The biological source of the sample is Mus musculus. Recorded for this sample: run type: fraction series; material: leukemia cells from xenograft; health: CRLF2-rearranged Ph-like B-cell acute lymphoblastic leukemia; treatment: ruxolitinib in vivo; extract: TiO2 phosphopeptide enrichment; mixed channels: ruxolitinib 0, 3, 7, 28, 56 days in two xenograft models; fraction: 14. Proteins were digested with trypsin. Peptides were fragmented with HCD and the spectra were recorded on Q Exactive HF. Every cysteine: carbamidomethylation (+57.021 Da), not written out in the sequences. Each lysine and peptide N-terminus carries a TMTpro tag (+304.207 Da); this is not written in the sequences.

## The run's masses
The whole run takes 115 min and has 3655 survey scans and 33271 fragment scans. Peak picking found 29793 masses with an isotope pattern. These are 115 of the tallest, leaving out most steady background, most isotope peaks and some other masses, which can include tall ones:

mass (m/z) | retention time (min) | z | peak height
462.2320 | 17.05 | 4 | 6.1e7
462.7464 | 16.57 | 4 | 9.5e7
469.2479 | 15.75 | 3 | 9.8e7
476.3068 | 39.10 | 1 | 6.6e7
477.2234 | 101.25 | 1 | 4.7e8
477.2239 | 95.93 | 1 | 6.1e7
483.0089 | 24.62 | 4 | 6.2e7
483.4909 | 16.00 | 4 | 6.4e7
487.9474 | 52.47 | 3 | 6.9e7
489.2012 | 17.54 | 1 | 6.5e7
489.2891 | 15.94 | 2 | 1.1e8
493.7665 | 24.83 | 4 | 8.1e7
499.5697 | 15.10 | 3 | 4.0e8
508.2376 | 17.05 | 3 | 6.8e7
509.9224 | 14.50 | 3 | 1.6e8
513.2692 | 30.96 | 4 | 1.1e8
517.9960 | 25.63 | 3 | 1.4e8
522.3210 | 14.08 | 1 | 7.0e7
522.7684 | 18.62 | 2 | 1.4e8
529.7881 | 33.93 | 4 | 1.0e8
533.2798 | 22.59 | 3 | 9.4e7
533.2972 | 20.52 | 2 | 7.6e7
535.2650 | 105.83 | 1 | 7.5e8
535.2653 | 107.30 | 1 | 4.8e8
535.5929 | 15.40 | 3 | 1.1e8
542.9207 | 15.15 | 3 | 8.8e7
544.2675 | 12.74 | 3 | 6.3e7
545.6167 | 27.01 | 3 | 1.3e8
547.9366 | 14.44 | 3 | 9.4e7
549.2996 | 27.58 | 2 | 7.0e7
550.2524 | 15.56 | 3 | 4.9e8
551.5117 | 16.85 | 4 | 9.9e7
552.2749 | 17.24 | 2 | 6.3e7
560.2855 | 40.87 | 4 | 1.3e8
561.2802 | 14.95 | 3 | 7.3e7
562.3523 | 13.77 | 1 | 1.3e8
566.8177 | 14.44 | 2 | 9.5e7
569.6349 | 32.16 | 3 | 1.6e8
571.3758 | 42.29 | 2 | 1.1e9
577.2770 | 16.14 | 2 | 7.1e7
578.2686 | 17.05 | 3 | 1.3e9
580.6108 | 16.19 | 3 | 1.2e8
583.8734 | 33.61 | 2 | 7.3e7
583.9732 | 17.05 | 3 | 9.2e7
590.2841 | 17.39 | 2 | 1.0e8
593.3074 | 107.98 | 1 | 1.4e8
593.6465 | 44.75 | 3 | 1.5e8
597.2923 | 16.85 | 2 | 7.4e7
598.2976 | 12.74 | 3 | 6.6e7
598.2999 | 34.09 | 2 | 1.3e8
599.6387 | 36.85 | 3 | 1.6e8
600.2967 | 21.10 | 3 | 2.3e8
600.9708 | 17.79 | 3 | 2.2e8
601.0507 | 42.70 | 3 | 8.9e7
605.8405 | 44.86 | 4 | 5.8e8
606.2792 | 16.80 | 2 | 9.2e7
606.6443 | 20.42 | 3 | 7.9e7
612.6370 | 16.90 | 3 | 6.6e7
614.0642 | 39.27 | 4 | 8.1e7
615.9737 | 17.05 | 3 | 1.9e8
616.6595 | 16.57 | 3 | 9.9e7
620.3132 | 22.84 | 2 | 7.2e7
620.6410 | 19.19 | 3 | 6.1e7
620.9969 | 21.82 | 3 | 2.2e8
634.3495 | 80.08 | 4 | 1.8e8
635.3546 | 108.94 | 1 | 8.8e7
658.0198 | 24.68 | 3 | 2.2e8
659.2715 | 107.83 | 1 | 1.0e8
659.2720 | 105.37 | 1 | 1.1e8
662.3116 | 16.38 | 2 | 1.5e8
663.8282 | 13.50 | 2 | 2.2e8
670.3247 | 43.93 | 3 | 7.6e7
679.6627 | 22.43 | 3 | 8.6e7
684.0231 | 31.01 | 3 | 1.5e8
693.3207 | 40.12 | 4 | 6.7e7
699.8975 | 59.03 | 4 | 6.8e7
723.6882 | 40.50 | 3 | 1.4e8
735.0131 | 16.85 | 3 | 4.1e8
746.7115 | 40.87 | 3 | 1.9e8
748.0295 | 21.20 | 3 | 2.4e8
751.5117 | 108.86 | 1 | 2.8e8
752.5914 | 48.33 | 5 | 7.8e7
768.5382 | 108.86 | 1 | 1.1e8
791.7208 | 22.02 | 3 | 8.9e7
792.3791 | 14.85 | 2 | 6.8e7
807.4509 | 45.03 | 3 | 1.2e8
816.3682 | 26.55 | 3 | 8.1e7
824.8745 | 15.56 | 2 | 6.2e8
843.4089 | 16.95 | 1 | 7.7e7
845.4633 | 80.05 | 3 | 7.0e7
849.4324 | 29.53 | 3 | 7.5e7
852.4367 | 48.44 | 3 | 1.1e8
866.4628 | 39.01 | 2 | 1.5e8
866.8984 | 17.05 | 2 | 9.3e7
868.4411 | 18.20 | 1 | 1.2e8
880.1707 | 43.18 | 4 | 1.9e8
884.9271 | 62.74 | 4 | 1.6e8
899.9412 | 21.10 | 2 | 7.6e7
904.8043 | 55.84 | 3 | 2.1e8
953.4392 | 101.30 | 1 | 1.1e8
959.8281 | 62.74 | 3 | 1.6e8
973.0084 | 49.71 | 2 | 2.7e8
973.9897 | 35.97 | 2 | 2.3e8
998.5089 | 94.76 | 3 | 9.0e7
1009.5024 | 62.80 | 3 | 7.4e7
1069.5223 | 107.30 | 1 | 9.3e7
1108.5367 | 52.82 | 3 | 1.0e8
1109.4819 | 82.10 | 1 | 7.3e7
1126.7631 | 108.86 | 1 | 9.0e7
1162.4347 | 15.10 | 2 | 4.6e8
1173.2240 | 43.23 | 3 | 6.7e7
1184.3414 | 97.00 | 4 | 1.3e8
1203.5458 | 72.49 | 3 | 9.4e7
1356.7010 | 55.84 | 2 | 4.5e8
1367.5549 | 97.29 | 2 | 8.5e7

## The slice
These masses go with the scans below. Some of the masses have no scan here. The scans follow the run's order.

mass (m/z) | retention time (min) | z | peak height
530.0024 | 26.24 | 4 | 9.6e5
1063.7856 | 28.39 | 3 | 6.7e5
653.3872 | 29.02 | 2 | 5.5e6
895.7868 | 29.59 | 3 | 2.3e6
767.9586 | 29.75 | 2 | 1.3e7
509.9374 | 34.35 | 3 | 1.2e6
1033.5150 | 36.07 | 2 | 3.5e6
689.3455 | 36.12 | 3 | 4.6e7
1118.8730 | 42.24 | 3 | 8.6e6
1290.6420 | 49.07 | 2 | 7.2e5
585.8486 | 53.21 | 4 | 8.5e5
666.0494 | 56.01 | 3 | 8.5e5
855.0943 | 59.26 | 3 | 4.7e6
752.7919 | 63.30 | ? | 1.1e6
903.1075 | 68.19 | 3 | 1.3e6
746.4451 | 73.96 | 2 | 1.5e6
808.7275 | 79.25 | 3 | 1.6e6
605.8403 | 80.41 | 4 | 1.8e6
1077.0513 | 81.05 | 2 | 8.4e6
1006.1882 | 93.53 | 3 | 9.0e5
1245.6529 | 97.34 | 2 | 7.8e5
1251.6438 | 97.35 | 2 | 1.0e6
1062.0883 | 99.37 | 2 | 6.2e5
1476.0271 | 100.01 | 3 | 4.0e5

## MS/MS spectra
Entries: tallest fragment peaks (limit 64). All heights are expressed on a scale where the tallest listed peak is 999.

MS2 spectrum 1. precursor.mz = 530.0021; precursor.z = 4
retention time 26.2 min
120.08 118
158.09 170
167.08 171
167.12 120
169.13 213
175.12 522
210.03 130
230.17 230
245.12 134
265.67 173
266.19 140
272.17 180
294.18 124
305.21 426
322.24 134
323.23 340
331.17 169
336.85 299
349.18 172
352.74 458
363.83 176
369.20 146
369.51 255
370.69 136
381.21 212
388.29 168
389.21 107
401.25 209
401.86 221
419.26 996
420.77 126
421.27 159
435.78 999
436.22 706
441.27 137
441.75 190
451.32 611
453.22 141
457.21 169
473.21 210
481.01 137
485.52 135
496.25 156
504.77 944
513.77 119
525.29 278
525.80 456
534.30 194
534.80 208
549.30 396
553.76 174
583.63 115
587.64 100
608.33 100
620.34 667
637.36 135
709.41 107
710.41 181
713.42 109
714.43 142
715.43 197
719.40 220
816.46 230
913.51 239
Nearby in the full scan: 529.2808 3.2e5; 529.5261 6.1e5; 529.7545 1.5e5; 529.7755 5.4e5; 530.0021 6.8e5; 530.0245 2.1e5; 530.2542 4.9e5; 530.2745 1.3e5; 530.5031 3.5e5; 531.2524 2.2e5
Matches:
1. NHS(ph)GSRT(ph)PPVALSSSR	60%
2. NHSGS(ph)RT(ph)PPVALSSSR	20%
3. NHS(ph)GS(ph)RTPPVALSSSR	15%
The site of the modification is ambiguous.
Ions assigned (first sequence):
158.09 → y1-NH3
175.12 → y1
245.12 → y2-NH3
294.18 → internal-PPV
305.21 → whole tag
331.17 → y3-H2O
349.18 → y3
419.26 → b1
436.22 → y4
549.30 → y5
553.76 → b7-H3PO4 2+
620.34 → y6
719.40 → y7
816.46 → y8
913.51 → y9

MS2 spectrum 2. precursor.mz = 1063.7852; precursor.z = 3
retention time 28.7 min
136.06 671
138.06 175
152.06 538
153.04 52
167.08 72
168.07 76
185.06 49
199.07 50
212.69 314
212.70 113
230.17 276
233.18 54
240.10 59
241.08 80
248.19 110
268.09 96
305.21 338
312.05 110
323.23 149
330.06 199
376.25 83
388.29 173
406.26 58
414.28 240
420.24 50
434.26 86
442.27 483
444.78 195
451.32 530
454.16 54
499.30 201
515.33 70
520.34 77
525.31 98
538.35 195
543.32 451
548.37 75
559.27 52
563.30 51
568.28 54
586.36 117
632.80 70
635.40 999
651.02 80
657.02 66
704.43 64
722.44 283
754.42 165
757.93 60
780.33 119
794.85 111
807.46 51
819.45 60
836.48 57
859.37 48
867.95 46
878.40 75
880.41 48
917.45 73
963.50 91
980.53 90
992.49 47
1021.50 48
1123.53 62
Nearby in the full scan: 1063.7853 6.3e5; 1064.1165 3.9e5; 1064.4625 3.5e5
Matches:
1. HTPNTS(ph)DNEGS(ph)DTEVCGSNSPSK as its M+1 isotope	30%
2. HTPNT(ph)S(ph)DNEGSDTEVCGSNSPSK as its M+1 isotope	15%
3. HTPNTS(ph)DNEGSDT(ph)EVCGSNSPSK as its M+1 isotope	15%
4. HTPNTSDNEGS(ph)DT(ph)EVCGSNSPSK as its M+1 isotope	10%
The site of the modification is ambiguous.
Ions assigned (first sequence):
305.21 → whole tag
414.28 → a1
442.27 → b1
451.32 → y1
515.33 → a2
520.34 → y2-H2O
525.31 → b2-H2O
538.35 → y2
543.32 → b2
635.40 → y3
704.43 → y4-H2O
722.44 → y4
754.42 → b4
819.45 → y5-NH3
836.48 → y5
963.50 → y7-NH3
980.53 → y7
1123.53 → y8-NH3

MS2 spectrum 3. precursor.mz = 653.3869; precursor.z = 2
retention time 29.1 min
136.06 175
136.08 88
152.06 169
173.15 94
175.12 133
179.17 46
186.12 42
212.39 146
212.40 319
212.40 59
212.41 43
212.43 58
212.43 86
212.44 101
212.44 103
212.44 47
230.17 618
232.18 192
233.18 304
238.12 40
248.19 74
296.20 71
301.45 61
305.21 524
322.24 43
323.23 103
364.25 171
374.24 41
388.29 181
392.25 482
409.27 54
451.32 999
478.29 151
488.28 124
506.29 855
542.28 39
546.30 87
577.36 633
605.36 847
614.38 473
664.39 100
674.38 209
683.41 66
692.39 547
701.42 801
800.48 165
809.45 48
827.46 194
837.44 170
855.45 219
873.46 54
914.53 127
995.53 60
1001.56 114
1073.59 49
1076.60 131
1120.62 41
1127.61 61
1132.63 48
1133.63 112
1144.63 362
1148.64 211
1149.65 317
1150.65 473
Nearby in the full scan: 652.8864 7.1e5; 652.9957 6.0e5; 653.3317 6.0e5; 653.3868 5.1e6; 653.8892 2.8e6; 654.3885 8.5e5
Matches: unidentified

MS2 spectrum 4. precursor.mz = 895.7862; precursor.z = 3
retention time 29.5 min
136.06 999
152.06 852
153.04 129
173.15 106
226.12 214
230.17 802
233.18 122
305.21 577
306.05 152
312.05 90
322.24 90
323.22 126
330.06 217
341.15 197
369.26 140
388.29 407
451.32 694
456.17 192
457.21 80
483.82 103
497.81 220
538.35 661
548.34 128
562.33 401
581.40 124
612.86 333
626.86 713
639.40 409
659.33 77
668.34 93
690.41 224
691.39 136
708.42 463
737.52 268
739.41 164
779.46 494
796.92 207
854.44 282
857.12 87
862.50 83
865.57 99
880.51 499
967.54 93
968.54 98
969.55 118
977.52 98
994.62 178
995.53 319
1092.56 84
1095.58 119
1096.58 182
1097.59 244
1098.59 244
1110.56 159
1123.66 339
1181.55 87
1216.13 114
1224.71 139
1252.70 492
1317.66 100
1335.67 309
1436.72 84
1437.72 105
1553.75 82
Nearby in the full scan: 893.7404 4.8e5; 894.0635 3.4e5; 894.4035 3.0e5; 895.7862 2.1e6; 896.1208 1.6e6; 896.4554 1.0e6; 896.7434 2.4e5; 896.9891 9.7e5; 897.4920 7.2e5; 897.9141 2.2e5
Matches:
1. KQEEEPQDDTAS(ph)TSK	98%
Ions assigned:
226.12 → internal-PQ
305.21 → whole tag
341.15 → internal-PQD
369.26 → b1 2+
451.32 → y1
456.17 → internal-PQDD
497.81 → b3 2+
538.35 → y2
562.33 → b4 2+
626.86 → b5 2+
639.40 → y3
668.34 → y10-H3PO4 2+
708.42 → y4-H3PO4
737.52 → b1
739.41 → b7 2+
779.46 → y5-H3PO4
796.92 → b8 2+
854.44 → b9 2+
865.57 → b2
880.51 → y6-H3PO4
994.62 → b3
995.53 → y7-H3PO4
1110.56 → y8-H3PO4
1123.66 → b4
1224.71 → a5
1252.70 → b5
1335.67 → y10-H3PO4

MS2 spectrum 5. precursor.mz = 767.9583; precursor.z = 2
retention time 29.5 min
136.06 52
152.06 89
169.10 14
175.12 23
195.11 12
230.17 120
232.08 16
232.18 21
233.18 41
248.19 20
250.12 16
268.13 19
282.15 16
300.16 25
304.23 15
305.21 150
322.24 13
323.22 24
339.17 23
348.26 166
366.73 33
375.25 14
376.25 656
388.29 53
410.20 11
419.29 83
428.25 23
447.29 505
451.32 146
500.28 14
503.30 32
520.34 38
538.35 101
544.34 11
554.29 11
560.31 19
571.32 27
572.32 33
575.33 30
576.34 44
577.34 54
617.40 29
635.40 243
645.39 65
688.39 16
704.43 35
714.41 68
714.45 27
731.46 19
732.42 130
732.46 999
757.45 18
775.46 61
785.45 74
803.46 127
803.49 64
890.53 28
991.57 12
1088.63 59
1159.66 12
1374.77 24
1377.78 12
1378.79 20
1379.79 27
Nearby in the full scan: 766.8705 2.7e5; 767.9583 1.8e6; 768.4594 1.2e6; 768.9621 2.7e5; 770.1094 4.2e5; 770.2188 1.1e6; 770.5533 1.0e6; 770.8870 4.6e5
Matches:
1. AAPTSAPPSK	99%
Ions assigned:
169.10 → internal-AP
195.11 → internal-PP
282.15 → internal-PPS
305.21 → whole tag
348.26 → a1
376.25 → b1
419.29 → a2
447.29 → b2
451.32 → y1
520.34 → y2-H2O
538.35 → y2
544.34 → b3
617.40 → y3-H2O
635.40 → y3
645.39 → b4
704.43 → a5
714.41 → b5-H2O
714.45 → y4-H2O
732.42 → b5
732.46 → y4
775.46 → a6
785.45 → b6-H2O
803.46 → b6
803.49 → y5
890.53 → y6
991.57 → y7
1088.63 → y8
1159.66 → y9

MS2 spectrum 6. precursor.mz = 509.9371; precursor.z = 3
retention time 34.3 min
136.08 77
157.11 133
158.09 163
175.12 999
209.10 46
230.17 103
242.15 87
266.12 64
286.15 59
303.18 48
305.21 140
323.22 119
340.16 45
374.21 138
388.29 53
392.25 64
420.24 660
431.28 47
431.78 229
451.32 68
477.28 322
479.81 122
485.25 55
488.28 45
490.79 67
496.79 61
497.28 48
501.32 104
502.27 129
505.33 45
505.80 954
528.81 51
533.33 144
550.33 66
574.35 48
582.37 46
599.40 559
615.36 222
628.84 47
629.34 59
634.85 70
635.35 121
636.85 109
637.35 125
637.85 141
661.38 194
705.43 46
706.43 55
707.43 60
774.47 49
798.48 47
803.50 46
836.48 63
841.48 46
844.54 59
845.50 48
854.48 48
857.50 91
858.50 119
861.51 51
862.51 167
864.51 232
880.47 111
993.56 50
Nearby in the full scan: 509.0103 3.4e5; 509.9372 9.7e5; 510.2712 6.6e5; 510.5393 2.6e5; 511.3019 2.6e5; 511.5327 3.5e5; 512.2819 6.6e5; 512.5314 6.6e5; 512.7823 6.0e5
Matches:
1. DLGS(ph)RLQAQR	95%
Ions assigned:
157.11 → y1-H2O
158.09 → y1-NH3
175.12 → y1
242.15 → internal-LQ
286.15 → y2-NH3
303.18 → y2
305.21 → whole tag
374.21 → y3
392.25 → a1
420.24 → b1
477.28 → precursor-H3PO4 3+
485.25 → y4-NH3
502.27 → y4
505.33 → a2
505.80 → y9-H3PO4 2+
528.81 → b7-H3PO4 2+
533.33 → b2
615.36 → y5

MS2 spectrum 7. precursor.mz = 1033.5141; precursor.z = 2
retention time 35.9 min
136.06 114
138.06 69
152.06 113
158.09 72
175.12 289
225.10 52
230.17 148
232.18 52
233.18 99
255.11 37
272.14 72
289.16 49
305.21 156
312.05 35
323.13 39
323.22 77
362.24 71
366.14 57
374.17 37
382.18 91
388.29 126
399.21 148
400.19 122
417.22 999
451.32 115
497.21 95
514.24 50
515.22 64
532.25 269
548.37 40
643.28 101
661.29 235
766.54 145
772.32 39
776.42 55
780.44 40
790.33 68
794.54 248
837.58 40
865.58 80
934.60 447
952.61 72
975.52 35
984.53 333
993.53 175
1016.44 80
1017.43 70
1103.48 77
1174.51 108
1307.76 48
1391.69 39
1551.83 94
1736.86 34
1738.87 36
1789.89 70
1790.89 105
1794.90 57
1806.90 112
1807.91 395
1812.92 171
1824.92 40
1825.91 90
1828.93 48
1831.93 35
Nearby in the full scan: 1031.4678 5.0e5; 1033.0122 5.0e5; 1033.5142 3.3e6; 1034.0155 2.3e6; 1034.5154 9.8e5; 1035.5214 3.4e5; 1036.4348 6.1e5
Matches:
1. GKAS(ph)PFEEDQNR	99%
Ions assigned:
158.09 → y1-NH3
175.12 → y1
272.14 → y2-NH3
289.16 → y2
305.21 → whole tag
362.24 → b1
374.17 → internal-PFE
399.21 → y3-H2O
400.19 → y3-NH3
417.22 → y3
514.24 → y4-H2O
515.22 → y4-NH3
532.25 → y4
643.28 → y5-H2O
661.29 → y5
766.54 → a2
772.32 → y6-H2O
776.42 → b9-H3PO4 2+
790.33 → y6
794.54 → b2
837.58 → a3
865.58 → b3
934.60 → b4-H3PO4
984.53 → precursor-H3PO4 2+
1016.44 → y8-H2O
1017.43 → y8-NH3
1103.48 → y9-H3PO4
1174.51 → y10-H3PO4
1307.76 → b7-H3PO4
1551.83 → b9-H3PO4

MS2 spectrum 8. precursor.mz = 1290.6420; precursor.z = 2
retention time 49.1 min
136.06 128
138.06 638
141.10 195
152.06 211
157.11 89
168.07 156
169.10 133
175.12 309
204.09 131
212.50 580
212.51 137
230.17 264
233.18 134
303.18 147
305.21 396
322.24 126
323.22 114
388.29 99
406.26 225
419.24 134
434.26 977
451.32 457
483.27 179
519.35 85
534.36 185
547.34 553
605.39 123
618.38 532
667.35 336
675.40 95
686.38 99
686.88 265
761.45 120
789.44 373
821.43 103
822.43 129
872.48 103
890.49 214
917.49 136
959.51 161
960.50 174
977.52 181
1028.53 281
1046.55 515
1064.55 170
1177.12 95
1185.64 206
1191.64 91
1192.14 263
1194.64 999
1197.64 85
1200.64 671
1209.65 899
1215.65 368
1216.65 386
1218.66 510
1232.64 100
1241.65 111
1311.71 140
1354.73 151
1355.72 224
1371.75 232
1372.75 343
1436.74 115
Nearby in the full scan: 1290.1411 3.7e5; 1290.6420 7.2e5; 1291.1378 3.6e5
Matches:
1. ELAGNTSSPPLSPGRPS(ph)PM(ox)QR as its M+1 isotope	45%
2. ELAGNTSSPPLSP(ox)GRPS(ph)PMQR as its M+1 isotope	35%
3. ELAGNTSSPPLS(ph)PGRPSPM(ox)QR as its M+1 isotope	10%
The site of the modification is ambiguous.
Ions assigned (first sequence):
157.11 → y1-H2O
175.12 → y1
303.18 → y2
305.21 → whole tag
406.26 → a1
434.26 → b1
483.27 → y4-CH4SO
519.35 → a2
547.34 → b2
618.38 → b3
675.40 → b4
761.45 → a5
789.44 → b5
872.48 → b6-H2O
890.49 → b6
959.51 → b7-H2O
960.50 → b7-NH3
977.52 → b7
1046.55 → b8-H2O
1064.55 → b8
1241.65 → b10-NH3
1354.73 → b11-NH3
1355.72 → b11-NH3 isotope
1371.75 → b11
1372.75 → b11 isotope

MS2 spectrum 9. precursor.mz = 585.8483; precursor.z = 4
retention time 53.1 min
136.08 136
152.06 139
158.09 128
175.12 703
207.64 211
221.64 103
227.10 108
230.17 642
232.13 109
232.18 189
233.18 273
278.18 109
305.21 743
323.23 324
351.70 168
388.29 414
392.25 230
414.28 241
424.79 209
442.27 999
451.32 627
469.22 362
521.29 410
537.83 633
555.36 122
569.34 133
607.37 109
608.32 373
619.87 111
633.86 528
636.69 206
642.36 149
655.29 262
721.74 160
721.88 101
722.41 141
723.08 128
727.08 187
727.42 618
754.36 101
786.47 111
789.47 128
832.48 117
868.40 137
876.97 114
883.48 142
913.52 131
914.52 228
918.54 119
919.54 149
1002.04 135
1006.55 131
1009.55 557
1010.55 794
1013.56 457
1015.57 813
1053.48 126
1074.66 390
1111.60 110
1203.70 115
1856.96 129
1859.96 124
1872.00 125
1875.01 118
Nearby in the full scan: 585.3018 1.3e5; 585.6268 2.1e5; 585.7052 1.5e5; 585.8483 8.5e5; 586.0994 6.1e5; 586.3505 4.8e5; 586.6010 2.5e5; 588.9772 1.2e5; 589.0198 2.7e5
Matches:
1. SESPKEPEQLRK	99%
Ions assigned:
305.21 → whole tag
392.25 → b1
424.79 → y4 2+
451.32 → y1
521.29 → b2
537.83 → y6 2+
569.34 → b5 2+
607.37 → y10 3+
608.32 → b3
633.86 → b6 2+
1013.56 → internal-PKEPEQ
1074.66 → y6
1203.70 → y7

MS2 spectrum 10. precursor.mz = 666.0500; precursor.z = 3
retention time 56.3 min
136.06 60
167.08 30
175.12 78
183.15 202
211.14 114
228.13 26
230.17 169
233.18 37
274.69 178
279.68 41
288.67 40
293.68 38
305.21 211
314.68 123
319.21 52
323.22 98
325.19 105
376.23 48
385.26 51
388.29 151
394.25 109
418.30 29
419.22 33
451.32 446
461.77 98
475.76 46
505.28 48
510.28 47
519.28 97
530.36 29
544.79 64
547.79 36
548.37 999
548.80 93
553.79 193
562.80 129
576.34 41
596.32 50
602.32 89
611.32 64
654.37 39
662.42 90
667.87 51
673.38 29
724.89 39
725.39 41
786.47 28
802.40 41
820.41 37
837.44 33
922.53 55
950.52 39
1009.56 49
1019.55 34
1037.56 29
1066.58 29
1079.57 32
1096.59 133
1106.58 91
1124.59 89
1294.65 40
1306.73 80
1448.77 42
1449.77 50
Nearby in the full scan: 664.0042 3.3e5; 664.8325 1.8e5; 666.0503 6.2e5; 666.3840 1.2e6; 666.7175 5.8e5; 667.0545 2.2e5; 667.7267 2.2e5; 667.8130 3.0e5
Matches:
1. RDSSSLSSPLNPK	99%
Ions assigned:
183.15 → internal-PL-CO
211.14 → internal-PL
228.13 → internal-LN
274.69 → y2 2+
288.67 → b2 2+
305.21 → whole tag
325.19 → internal-PLN
419.22 → b5 2+
451.32 → y1
475.76 → b6 2+
510.28 → b7-H2O 2+
519.28 → b7 2+
530.36 → y2-H2O
548.37 → y2
553.79 → b8-H2O 2+
562.80 → b8 2+
576.34 → b2
602.32 → b9-H2O 2+
611.32 → b9 2+
662.42 → y3
667.87 → b10 2+
724.89 → b11 2+
725.39 → b11 2+ isotope
820.41 → b5-NH3
837.44 → b5
922.53 → a6
950.52 → b6
1009.56 → a7
1019.55 → b7-H2O
1037.56 → b7
1096.59 → a8
1106.58 → b8-H2O
1124.59 → b8
1448.77 → b11
1449.77 → b11 isotope

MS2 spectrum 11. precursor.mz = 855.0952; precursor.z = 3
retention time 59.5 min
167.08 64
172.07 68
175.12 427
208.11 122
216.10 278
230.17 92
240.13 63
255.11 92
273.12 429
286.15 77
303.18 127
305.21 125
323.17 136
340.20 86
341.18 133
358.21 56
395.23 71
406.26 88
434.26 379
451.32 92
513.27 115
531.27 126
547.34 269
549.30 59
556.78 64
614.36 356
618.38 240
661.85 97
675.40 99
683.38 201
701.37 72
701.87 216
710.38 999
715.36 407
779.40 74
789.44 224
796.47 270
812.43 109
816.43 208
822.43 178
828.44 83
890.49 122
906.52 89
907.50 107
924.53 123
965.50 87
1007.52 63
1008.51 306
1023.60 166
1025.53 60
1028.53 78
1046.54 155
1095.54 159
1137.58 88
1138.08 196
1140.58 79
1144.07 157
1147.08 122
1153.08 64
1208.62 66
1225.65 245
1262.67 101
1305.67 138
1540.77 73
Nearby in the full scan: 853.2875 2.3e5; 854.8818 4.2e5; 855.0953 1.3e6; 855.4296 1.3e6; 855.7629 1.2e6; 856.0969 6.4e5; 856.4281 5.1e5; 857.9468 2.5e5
Matches:
1. ELAGNTSS(ph)PPLSPGRPSPMQR	80%
2. ELAGNTS(ph)SPPLSPGRPSPMQR	15%
The site of the modification is ambiguous.
Ions assigned (first sequence):
172.07 → internal-GN
175.12 → y1
216.10 → internal-NT
255.11 → internal-GNT-H2O
273.12 → internal-GNT
286.15 → y2-NH3
303.18 → y2
305.21 → whole tag
395.23 → internal-PPLS
406.26 → a1
434.26 → b1
513.27 → y9 2+
531.27 → y4
547.34 → b2
549.30 → internal-PPLSPG
556.78 → y10 2+
618.38 → b3
661.85 → y12 2+
675.40 → b4
701.37 → y13-H2O 2+
701.87 → y13-NH3 2+
710.38 → y13 2+
715.36 → y6
789.44 → b5
822.43 → precursor-H3PO4 3+
890.49 → b6
1007.52 → y9-H2O
1008.51 → y9-NH3
1025.53 → y9
1046.54 → b8-H3PO4
1095.54 → y10-NH3
1208.62 → y11-NH3
1225.65 → y11
1305.67 → y12-NH3

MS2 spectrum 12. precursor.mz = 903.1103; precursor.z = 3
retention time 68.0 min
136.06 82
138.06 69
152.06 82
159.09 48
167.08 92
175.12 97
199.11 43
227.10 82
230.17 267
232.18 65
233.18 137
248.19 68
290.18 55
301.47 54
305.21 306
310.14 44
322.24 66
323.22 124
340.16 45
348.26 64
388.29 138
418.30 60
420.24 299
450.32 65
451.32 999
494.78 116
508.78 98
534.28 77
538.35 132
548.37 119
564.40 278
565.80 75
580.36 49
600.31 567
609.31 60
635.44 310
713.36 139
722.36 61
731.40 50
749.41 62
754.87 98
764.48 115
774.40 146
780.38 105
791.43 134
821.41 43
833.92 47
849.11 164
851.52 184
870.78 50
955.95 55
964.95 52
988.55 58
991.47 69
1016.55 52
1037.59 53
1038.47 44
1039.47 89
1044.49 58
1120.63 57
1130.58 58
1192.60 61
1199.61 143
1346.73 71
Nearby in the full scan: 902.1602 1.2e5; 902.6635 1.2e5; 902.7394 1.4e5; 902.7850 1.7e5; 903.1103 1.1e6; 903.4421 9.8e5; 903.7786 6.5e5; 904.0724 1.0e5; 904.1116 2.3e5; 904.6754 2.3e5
Matches:
1. DNTRPGANS(ph)PEM(ox)WSEAIK	99%
Ions assigned:
159.09 → imm W
199.11 → internal-PE-CO
227.10 → internal-PE
305.21 → whole tag
340.16 → internal-PGAN
420.24 → b1
451.32 → y1
508.78 → b7 2+
534.28 → b2
564.40 → y2
565.80 → b8 2+
600.31 → b9-H3PO4 2+
635.44 → y3
713.36 → b11-H3PO4 2+
764.48 → y4
774.40 → b4-NH3
791.43 → b4
851.52 → y5
988.55 → a7
1016.55 → b7
1037.59 → y6
1120.63 → y7-CH4SO
1130.58 → b8
1199.61 → b9-H3PO4
1346.73 → y9-CH4SO

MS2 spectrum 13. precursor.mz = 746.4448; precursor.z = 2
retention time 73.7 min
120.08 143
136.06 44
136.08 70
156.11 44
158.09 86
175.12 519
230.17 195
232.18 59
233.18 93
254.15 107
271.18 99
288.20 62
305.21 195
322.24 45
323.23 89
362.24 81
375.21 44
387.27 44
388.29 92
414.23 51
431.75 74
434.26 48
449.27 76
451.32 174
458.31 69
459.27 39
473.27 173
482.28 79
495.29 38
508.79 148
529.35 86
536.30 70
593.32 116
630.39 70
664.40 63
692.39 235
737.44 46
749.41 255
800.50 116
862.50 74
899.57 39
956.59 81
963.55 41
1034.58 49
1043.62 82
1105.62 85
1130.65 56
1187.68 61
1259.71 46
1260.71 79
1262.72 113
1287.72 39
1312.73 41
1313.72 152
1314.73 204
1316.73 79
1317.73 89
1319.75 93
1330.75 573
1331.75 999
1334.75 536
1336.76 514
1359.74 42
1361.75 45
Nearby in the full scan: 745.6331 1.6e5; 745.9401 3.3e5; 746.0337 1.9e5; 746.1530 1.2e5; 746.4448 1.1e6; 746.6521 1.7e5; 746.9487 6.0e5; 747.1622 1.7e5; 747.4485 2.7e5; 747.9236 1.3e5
Matches:
1. GSSGVGLTAAVLR	99%
Ions assigned:
158.09 → y1-NH3
175.12 → y1
271.18 → y2-NH3
288.20 → y2
305.21 → whole tag
362.24 → b1
387.27 → y3
449.27 → b2
458.31 → y4
529.35 → y5
536.30 → b3
593.32 → b4
630.39 → y6
664.40 → a5
692.39 → b5
737.44 → precursor-H2O 2+
749.41 → b6
800.50 → y8
862.50 → b7
899.57 → y9
956.59 → y10
963.55 → b8
1034.58 → b9
1043.62 → y11
1105.62 → b10
1130.65 → y12

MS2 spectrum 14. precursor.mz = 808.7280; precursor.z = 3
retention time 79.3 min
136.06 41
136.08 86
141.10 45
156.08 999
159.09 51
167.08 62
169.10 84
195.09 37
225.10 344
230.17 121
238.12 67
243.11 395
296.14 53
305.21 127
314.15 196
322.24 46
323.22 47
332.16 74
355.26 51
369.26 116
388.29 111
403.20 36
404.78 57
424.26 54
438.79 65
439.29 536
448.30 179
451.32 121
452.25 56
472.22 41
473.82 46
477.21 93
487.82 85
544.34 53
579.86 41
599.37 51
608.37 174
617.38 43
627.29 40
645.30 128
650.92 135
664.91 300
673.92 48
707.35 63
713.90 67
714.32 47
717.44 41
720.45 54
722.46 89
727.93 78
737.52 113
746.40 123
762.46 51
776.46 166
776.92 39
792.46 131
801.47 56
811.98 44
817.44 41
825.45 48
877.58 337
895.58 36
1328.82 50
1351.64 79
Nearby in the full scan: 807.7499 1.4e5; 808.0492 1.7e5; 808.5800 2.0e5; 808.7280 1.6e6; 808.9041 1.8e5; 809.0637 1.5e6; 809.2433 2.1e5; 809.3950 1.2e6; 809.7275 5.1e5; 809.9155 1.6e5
Matches:
1. KAS(ph)PPSGLWS(ph)PAYASH	98%
Ions assigned:
136.08 → imm Y
141.10 → internal-PA-CO
156.08 → y1
159.09 → imm W
169.10 → internal-PA
225.10 → y2-H2O
243.11 → y2
296.14 → y3-H2O
305.21 → whole tag
314.15 → y3
332.16 → internal-PAY
369.26 → b1 2+
403.20 → internal-PAYA
404.78 → b2 2+
439.29 → b3-H3PO4 2+
452.25 → internal-PPSGL
477.21 → y4
487.82 → b4-H3PO4 2+
579.86 → b6-H3PO4 2+
608.37 → b7-H3PO4 2+
627.29 → y6-H2O
645.30 → y6
664.91 → b8-H3PO4 2+
713.90 → b8 2+
714.32 → y7-H3PO4
737.52 → b1
877.58 → b3-H3PO4
1328.82 → b8-H3PO4
1351.64 → y13-H3PO4

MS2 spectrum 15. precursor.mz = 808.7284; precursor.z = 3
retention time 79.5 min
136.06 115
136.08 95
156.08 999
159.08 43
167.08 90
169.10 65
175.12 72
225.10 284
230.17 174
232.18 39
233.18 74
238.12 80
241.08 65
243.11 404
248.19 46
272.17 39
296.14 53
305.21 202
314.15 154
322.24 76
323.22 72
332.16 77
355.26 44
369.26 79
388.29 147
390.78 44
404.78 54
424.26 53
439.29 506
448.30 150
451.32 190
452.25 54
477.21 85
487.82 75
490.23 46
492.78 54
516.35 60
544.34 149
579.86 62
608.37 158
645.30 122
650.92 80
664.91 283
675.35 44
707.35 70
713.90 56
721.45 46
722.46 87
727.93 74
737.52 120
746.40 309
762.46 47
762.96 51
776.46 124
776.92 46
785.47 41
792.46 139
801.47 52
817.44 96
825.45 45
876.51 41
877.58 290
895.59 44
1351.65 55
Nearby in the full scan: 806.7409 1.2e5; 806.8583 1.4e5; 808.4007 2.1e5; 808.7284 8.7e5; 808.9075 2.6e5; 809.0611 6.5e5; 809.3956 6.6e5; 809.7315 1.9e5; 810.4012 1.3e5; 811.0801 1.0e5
Same precursor as scan 14 and at about the same time. Shared peaks include that scan's b1 2+, b2 2+, b8 2+, y1, y2, y3, y4 and y6.
Matches:
1. KAS(ph)PPSGLWS(ph)PAYASH	95%
Ions assigned:
136.08 → imm Y
156.08 → y1
159.08 → internal-AS
169.10 → internal-PA
225.10 → y2-H2O
243.11 → y2
296.14 → y3-H2O
305.21 → whole tag
314.15 → y3
332.16 → internal-PAY
369.26 → b1 2+
404.78 → b2 2+
439.29 → b3-H3PO4 2+
452.25 → internal-PPSGL
477.21 → y4
487.82 → b4-H3PO4 2+
490.23 → internal-PAYAS
579.86 → b6-H3PO4 2+
608.37 → b7-H3PO4 2+
645.30 → y6
664.91 → b8-H3PO4 2+
713.90 → b8 2+
737.52 → b1
877.58 → b3-H3PO4
1351.65 → y13-H3PO4

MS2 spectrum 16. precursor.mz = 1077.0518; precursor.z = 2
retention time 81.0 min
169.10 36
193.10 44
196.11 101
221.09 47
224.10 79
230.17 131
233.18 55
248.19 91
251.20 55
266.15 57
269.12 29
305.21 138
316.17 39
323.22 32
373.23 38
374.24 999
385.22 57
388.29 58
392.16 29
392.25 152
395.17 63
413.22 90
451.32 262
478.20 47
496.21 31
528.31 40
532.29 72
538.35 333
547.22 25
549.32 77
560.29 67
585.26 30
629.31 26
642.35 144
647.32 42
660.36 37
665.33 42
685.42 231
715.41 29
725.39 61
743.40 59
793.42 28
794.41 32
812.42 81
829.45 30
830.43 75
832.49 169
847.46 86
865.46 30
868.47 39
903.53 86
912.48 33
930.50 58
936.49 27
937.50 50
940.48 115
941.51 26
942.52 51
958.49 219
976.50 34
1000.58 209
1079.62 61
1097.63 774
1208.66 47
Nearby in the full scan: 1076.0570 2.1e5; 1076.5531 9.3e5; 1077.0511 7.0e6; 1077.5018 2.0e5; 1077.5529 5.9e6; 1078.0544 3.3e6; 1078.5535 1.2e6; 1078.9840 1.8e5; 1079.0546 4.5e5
Matches:
1. S(ph)PGNTSQPPAFFSK	75%
2. SPGNT(ph)SQPPAFFSK	15%
3. SPGNTS(ph)QPPAFFSK	10%
The site of the modification is ambiguous.
Ions assigned (first sequence):
169.10 → internal-PA
266.15 → internal-PPA
269.12 → internal-PGN
305.21 → whole tag
316.17 → internal-PAF
413.22 → internal-PPAF
451.32 → y1
528.31 → b3-H3PO4
538.35 → y2
549.32 → y7 2+
560.29 → internal-PPAFF
585.26 → internal-PGNTSQ
642.35 → b4-H3PO4
647.32 → internal-PPAFFS
685.42 → y3
743.40 → b5-H3PO4
830.43 → b6-H3PO4
832.49 → y4
903.53 → y5
958.49 → b7-H3PO4
1000.58 → y6
1079.62 → y7-H2O
1097.63 → y7
1208.66 → y8-NH3

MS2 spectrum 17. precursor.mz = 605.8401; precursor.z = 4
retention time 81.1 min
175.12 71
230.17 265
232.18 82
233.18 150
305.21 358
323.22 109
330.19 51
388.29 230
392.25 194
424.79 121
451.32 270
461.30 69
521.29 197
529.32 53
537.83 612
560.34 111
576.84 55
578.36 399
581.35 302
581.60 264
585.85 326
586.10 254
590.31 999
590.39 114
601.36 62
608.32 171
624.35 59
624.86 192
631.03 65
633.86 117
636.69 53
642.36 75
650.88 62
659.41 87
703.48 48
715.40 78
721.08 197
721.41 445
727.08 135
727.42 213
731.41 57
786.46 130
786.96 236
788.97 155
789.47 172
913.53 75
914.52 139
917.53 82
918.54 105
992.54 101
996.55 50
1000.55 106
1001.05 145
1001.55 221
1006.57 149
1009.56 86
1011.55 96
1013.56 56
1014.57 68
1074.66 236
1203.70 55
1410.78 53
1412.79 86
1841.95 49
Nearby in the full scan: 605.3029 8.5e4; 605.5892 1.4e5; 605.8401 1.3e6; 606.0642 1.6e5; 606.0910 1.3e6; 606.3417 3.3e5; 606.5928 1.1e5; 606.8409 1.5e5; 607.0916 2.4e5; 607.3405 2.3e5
Against scan 9, the neutral mass is about 79.97 Da heavier. Recurring here: that scan's b1, b2, y1, y4 2+, y6, y6 2+ and y7.
Matches:
1. SES(ph)PKEPEQLRK	99%
Ions assigned:
305.21 → whole tag
392.25 → b1
424.79 → y4 2+
451.32 → y1
521.29 → b2
529.32 → y6-NH3 2+
537.83 → y6 2+
560.34 → b5-H3PO4 2+
578.36 → y9 3+
581.35 → precursor-H3PO4 4+
581.60 → precursor-H3PO4 4+ isotope
590.31 → b3-H3PO4
590.39 → y2-NH3
624.35 → internal-PEQLR
624.86 → b6-H3PO4 2+
659.41 → internal-PKE
703.48 → y3-NH3
1013.56 → internal-PKEPEQ
1014.57 → internal-PKEPEQ isotope
1074.66 → y6
1203.70 → y7

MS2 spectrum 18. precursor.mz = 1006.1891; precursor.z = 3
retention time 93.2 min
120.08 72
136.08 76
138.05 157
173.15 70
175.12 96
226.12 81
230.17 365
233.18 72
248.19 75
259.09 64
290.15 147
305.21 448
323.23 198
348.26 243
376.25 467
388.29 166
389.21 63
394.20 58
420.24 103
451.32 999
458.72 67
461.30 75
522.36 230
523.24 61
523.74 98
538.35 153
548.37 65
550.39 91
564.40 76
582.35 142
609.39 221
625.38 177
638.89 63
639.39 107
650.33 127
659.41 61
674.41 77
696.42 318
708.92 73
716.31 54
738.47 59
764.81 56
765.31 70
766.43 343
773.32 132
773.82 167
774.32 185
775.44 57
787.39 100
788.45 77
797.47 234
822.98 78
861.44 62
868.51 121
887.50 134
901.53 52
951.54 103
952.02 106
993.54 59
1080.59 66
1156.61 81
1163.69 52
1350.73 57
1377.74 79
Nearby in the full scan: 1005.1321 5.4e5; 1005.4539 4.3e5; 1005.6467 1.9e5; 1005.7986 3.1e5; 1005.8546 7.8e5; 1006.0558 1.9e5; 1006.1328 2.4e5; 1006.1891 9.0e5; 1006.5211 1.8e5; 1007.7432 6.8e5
Matches:
1. APKEELAS(ph)DLEEM(ox)ATSSAK as its M+1 isotope	99%
Ions assigned:
259.09 → internal-EE
305.21 → whole tag
348.26 → a1
376.25 → b1
451.32 → y1
522.36 → y2
582.35 → b5 2+
609.39 → y3
638.89 → b6 2+
639.39 → b6 2+ isotope
659.41 → internal-PKE
674.41 → b7 2+
696.42 → y4
708.92 → b8-H3PO4 2+
766.43 → b9-H3PO4 2+
788.45 → internal-PKEE
797.47 → y5
822.98 → b10-H3PO4 2+
868.51 → y6
887.50 → b11-H3PO4 2+
901.53 → internal-PKEEL
951.54 → y7-CH4SO
952.02 → b12-H3PO4 2+
1080.59 → y8-CH4SO
1163.69 → b5

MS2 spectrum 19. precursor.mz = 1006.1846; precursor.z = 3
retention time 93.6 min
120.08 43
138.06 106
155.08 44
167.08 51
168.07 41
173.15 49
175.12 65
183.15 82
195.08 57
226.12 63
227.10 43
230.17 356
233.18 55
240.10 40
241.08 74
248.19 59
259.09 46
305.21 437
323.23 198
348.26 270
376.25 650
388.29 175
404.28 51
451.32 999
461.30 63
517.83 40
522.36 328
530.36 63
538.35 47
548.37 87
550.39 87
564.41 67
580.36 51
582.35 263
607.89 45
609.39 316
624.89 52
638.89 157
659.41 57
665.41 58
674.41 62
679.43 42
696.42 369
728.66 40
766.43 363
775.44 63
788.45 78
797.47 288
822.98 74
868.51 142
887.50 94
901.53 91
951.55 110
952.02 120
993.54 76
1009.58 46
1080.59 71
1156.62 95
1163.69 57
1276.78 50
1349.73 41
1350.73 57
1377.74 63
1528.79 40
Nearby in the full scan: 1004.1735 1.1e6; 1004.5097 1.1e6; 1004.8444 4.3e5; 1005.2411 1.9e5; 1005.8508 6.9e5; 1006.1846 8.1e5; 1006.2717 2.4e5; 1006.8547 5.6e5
Matches:
1. APKEELAS(ph)DLEEM(ox)ATSSAK as its M+1 isotope	99%
Ions assigned:
241.08 → internal-EE-H2O
259.09 → internal-EE
305.21 → whole tag
348.26 → a1
376.25 → b1
451.32 → y1
517.83 → b4 2+
522.36 → y2
530.36 → internal-PK
582.35 → b5 2+
609.39 → y3
638.89 → b6 2+
659.41 → internal-PKE
674.41 → b7 2+
696.42 → y4
766.43 → b9-H3PO4 2+
788.45 → internal-PKEE
797.47 → y5
822.98 → b10-H3PO4 2+
868.51 → y6
887.50 → b11-H3PO4 2+
901.53 → internal-PKEEL
951.55 → y7-CH4SO
952.02 → b12-H3PO4 2+
1080.59 → y8-CH4SO
1163.69 → b5
1276.78 → b6

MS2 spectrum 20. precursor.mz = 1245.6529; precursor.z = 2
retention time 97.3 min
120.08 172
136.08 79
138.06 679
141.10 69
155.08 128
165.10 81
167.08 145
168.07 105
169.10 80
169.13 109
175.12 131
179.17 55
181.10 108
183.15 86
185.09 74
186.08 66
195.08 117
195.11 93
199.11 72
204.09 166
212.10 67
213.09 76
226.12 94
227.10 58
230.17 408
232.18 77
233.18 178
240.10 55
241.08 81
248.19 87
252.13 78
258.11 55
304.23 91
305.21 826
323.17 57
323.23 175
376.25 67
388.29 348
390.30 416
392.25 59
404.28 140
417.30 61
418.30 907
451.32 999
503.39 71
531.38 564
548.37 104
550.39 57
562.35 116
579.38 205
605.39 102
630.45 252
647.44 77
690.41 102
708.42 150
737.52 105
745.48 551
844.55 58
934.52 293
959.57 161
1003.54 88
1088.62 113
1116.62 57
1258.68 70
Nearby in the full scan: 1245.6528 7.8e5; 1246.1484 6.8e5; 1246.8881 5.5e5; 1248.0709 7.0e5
Matches:
1. LLVDVDESTLS(ph)PEEQK	95%
Ions assigned:
199.11 → internal-PE-CO
227.10 → internal-PE
240.10 → internal-EQ-H2O
258.11 → internal-EQ
305.21 → whole tag
390.30 → a1
418.30 → b1
451.32 → y1
503.39 → a2
531.38 → b2
562.35 → y2-NH3
579.38 → y2
630.45 → b3
690.41 → y3-H2O
708.42 → y3
745.48 → b4
844.55 → b5
934.52 → y5
959.57 → b6
1003.54 → y6-H3PO4
1088.62 → b7
1116.62 → y7-H3PO4
1258.68 → b9-H2O

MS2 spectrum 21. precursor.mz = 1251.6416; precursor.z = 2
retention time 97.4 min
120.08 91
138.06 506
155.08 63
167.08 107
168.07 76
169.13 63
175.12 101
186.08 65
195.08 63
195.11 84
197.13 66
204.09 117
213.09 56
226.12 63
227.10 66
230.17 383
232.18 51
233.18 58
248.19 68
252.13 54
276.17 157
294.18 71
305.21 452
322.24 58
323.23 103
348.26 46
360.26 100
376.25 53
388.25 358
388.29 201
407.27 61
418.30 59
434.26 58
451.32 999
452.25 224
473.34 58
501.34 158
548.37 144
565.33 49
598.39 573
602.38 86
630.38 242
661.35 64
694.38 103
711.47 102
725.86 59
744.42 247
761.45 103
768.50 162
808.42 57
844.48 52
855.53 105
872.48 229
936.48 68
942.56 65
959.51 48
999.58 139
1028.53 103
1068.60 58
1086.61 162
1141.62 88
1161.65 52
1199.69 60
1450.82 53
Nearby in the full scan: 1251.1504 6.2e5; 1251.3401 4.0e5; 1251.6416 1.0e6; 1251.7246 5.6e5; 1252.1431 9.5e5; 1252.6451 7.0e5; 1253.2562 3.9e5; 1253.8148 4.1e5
Matches:
1. M(ox)LENQS(ph)SLLSGSSGIFK	60%
2. M(ox)LENQSS(ph)LLSGSSGIFK	40%
The site of the modification is ambiguous.
Ions assigned (first sequence):
120.08 → imm F
305.21 → whole tag
451.32 → y1
452.25 → b1
501.34 → b2-CH4SO
565.33 → b2
598.39 → y2
630.38 → b3-CH4SO
694.38 → b3
711.47 → y3
744.42 → b4-CH4SO
768.50 → y4
808.42 → b4
855.53 → y5
872.48 → b5-CH4SO
936.48 → b5
942.56 → y6
999.58 → y7
1068.60 → y8-H2O
1086.61 → y8
1199.69 → y9

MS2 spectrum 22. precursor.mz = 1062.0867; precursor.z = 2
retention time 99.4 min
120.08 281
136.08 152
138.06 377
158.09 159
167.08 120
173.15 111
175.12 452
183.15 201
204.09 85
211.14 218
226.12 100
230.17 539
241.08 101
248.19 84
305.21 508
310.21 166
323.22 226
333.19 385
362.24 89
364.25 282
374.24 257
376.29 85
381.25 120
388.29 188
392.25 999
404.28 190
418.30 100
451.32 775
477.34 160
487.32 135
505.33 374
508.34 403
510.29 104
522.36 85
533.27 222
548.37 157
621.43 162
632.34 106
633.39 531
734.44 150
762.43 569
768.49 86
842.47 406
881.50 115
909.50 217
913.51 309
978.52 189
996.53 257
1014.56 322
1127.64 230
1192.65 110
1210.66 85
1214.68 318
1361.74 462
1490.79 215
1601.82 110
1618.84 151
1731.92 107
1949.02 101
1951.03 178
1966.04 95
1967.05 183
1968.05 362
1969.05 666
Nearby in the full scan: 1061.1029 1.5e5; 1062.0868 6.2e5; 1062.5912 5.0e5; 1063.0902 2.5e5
Matches:
1. SIQEFSLTAPLVAESAR	99%
Ions assigned:
120.08 → imm F
158.09 → y1-NH3
175.12 → y1
183.15 → internal-PL-CO
211.14 → internal-PL
305.21 → whole tag
310.21 → internal-PLV
333.19 → y3
364.25 → a1
381.25 → internal-APLV
392.25 → b1
477.34 → a2
487.32 → b2-H2O
505.33 → b2
510.29 → internal-PLVAE
533.27 → y5
632.34 → y6
633.39 → b3
734.44 → a4
762.43 → b4
842.47 → y8
881.50 → a5
909.50 → b5
913.51 → y9
978.52 → b6-H2O
996.53 → b6
1014.56 → y10
1127.64 → y11
1192.65 → b8-H2O
1210.66 → b8
1214.68 → y12
1361.74 → y13
1490.79 → y14
1601.82 → y15-NH3
1618.84 → y15
1731.92 → y16

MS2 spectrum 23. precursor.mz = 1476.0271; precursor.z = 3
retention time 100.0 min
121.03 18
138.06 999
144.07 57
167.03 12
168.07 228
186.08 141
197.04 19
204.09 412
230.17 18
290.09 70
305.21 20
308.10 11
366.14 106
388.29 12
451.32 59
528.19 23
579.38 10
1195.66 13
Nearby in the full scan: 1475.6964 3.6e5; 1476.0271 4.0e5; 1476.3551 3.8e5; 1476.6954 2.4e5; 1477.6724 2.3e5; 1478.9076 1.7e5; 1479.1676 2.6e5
Matches: unknown

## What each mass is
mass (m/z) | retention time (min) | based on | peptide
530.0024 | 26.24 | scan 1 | NHS(ph)GSRT(ph)PPVALSSSR (site uncertain)
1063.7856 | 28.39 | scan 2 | HTPNTS(ph)DNEGS(ph)DTEVCGSNSPSK as its M+1 isotope (only a guess)
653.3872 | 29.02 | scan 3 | unlabelled
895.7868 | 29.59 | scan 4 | KQEEEPQDDTAS(ph)TSK
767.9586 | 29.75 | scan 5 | AAPTSAPPSK
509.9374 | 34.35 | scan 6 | DLGS(ph)RLQAQR
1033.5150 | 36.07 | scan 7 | GKAS(ph)PFEEDQNR
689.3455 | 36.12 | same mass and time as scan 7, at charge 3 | GKAS(ph)PFEEDQNR
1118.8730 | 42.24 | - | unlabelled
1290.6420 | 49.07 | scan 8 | ELAGNTSSPPLSPGRPS(ph)PM(ox)QR as its M+1 isotope (site uncertain)
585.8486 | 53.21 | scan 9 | SESPKEPEQLRK
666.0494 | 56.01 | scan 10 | RDSSSLSSPLNPK
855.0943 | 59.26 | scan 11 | ELAGNTSS(ph)PPLSPGRPSPMQR (site uncertain)
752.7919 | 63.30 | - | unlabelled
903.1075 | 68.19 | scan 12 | DNTRPGANS(ph)PEM(ox)WSEAIK
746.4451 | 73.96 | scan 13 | GSSGVGLTAAVLR
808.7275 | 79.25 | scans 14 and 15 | KAS(ph)PPSGLWS(ph)PAYASH
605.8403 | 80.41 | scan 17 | SES(ph)PKEPEQLRK
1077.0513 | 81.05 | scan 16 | S(ph)PGNTSQPPAFFSK (site uncertain)
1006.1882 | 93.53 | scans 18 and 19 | APKEELAS(ph)DLEEM(ox)ATSSAK as its M+1 isotope
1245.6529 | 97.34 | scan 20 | LLVDVDESTLS(ph)PEEQK
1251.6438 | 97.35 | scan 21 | M(ox)LENQS(ph)SLLSGSSGIFK (site uncertain)
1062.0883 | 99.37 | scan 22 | SIQEFSLTAPLVAESAR
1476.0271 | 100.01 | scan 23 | unlabelled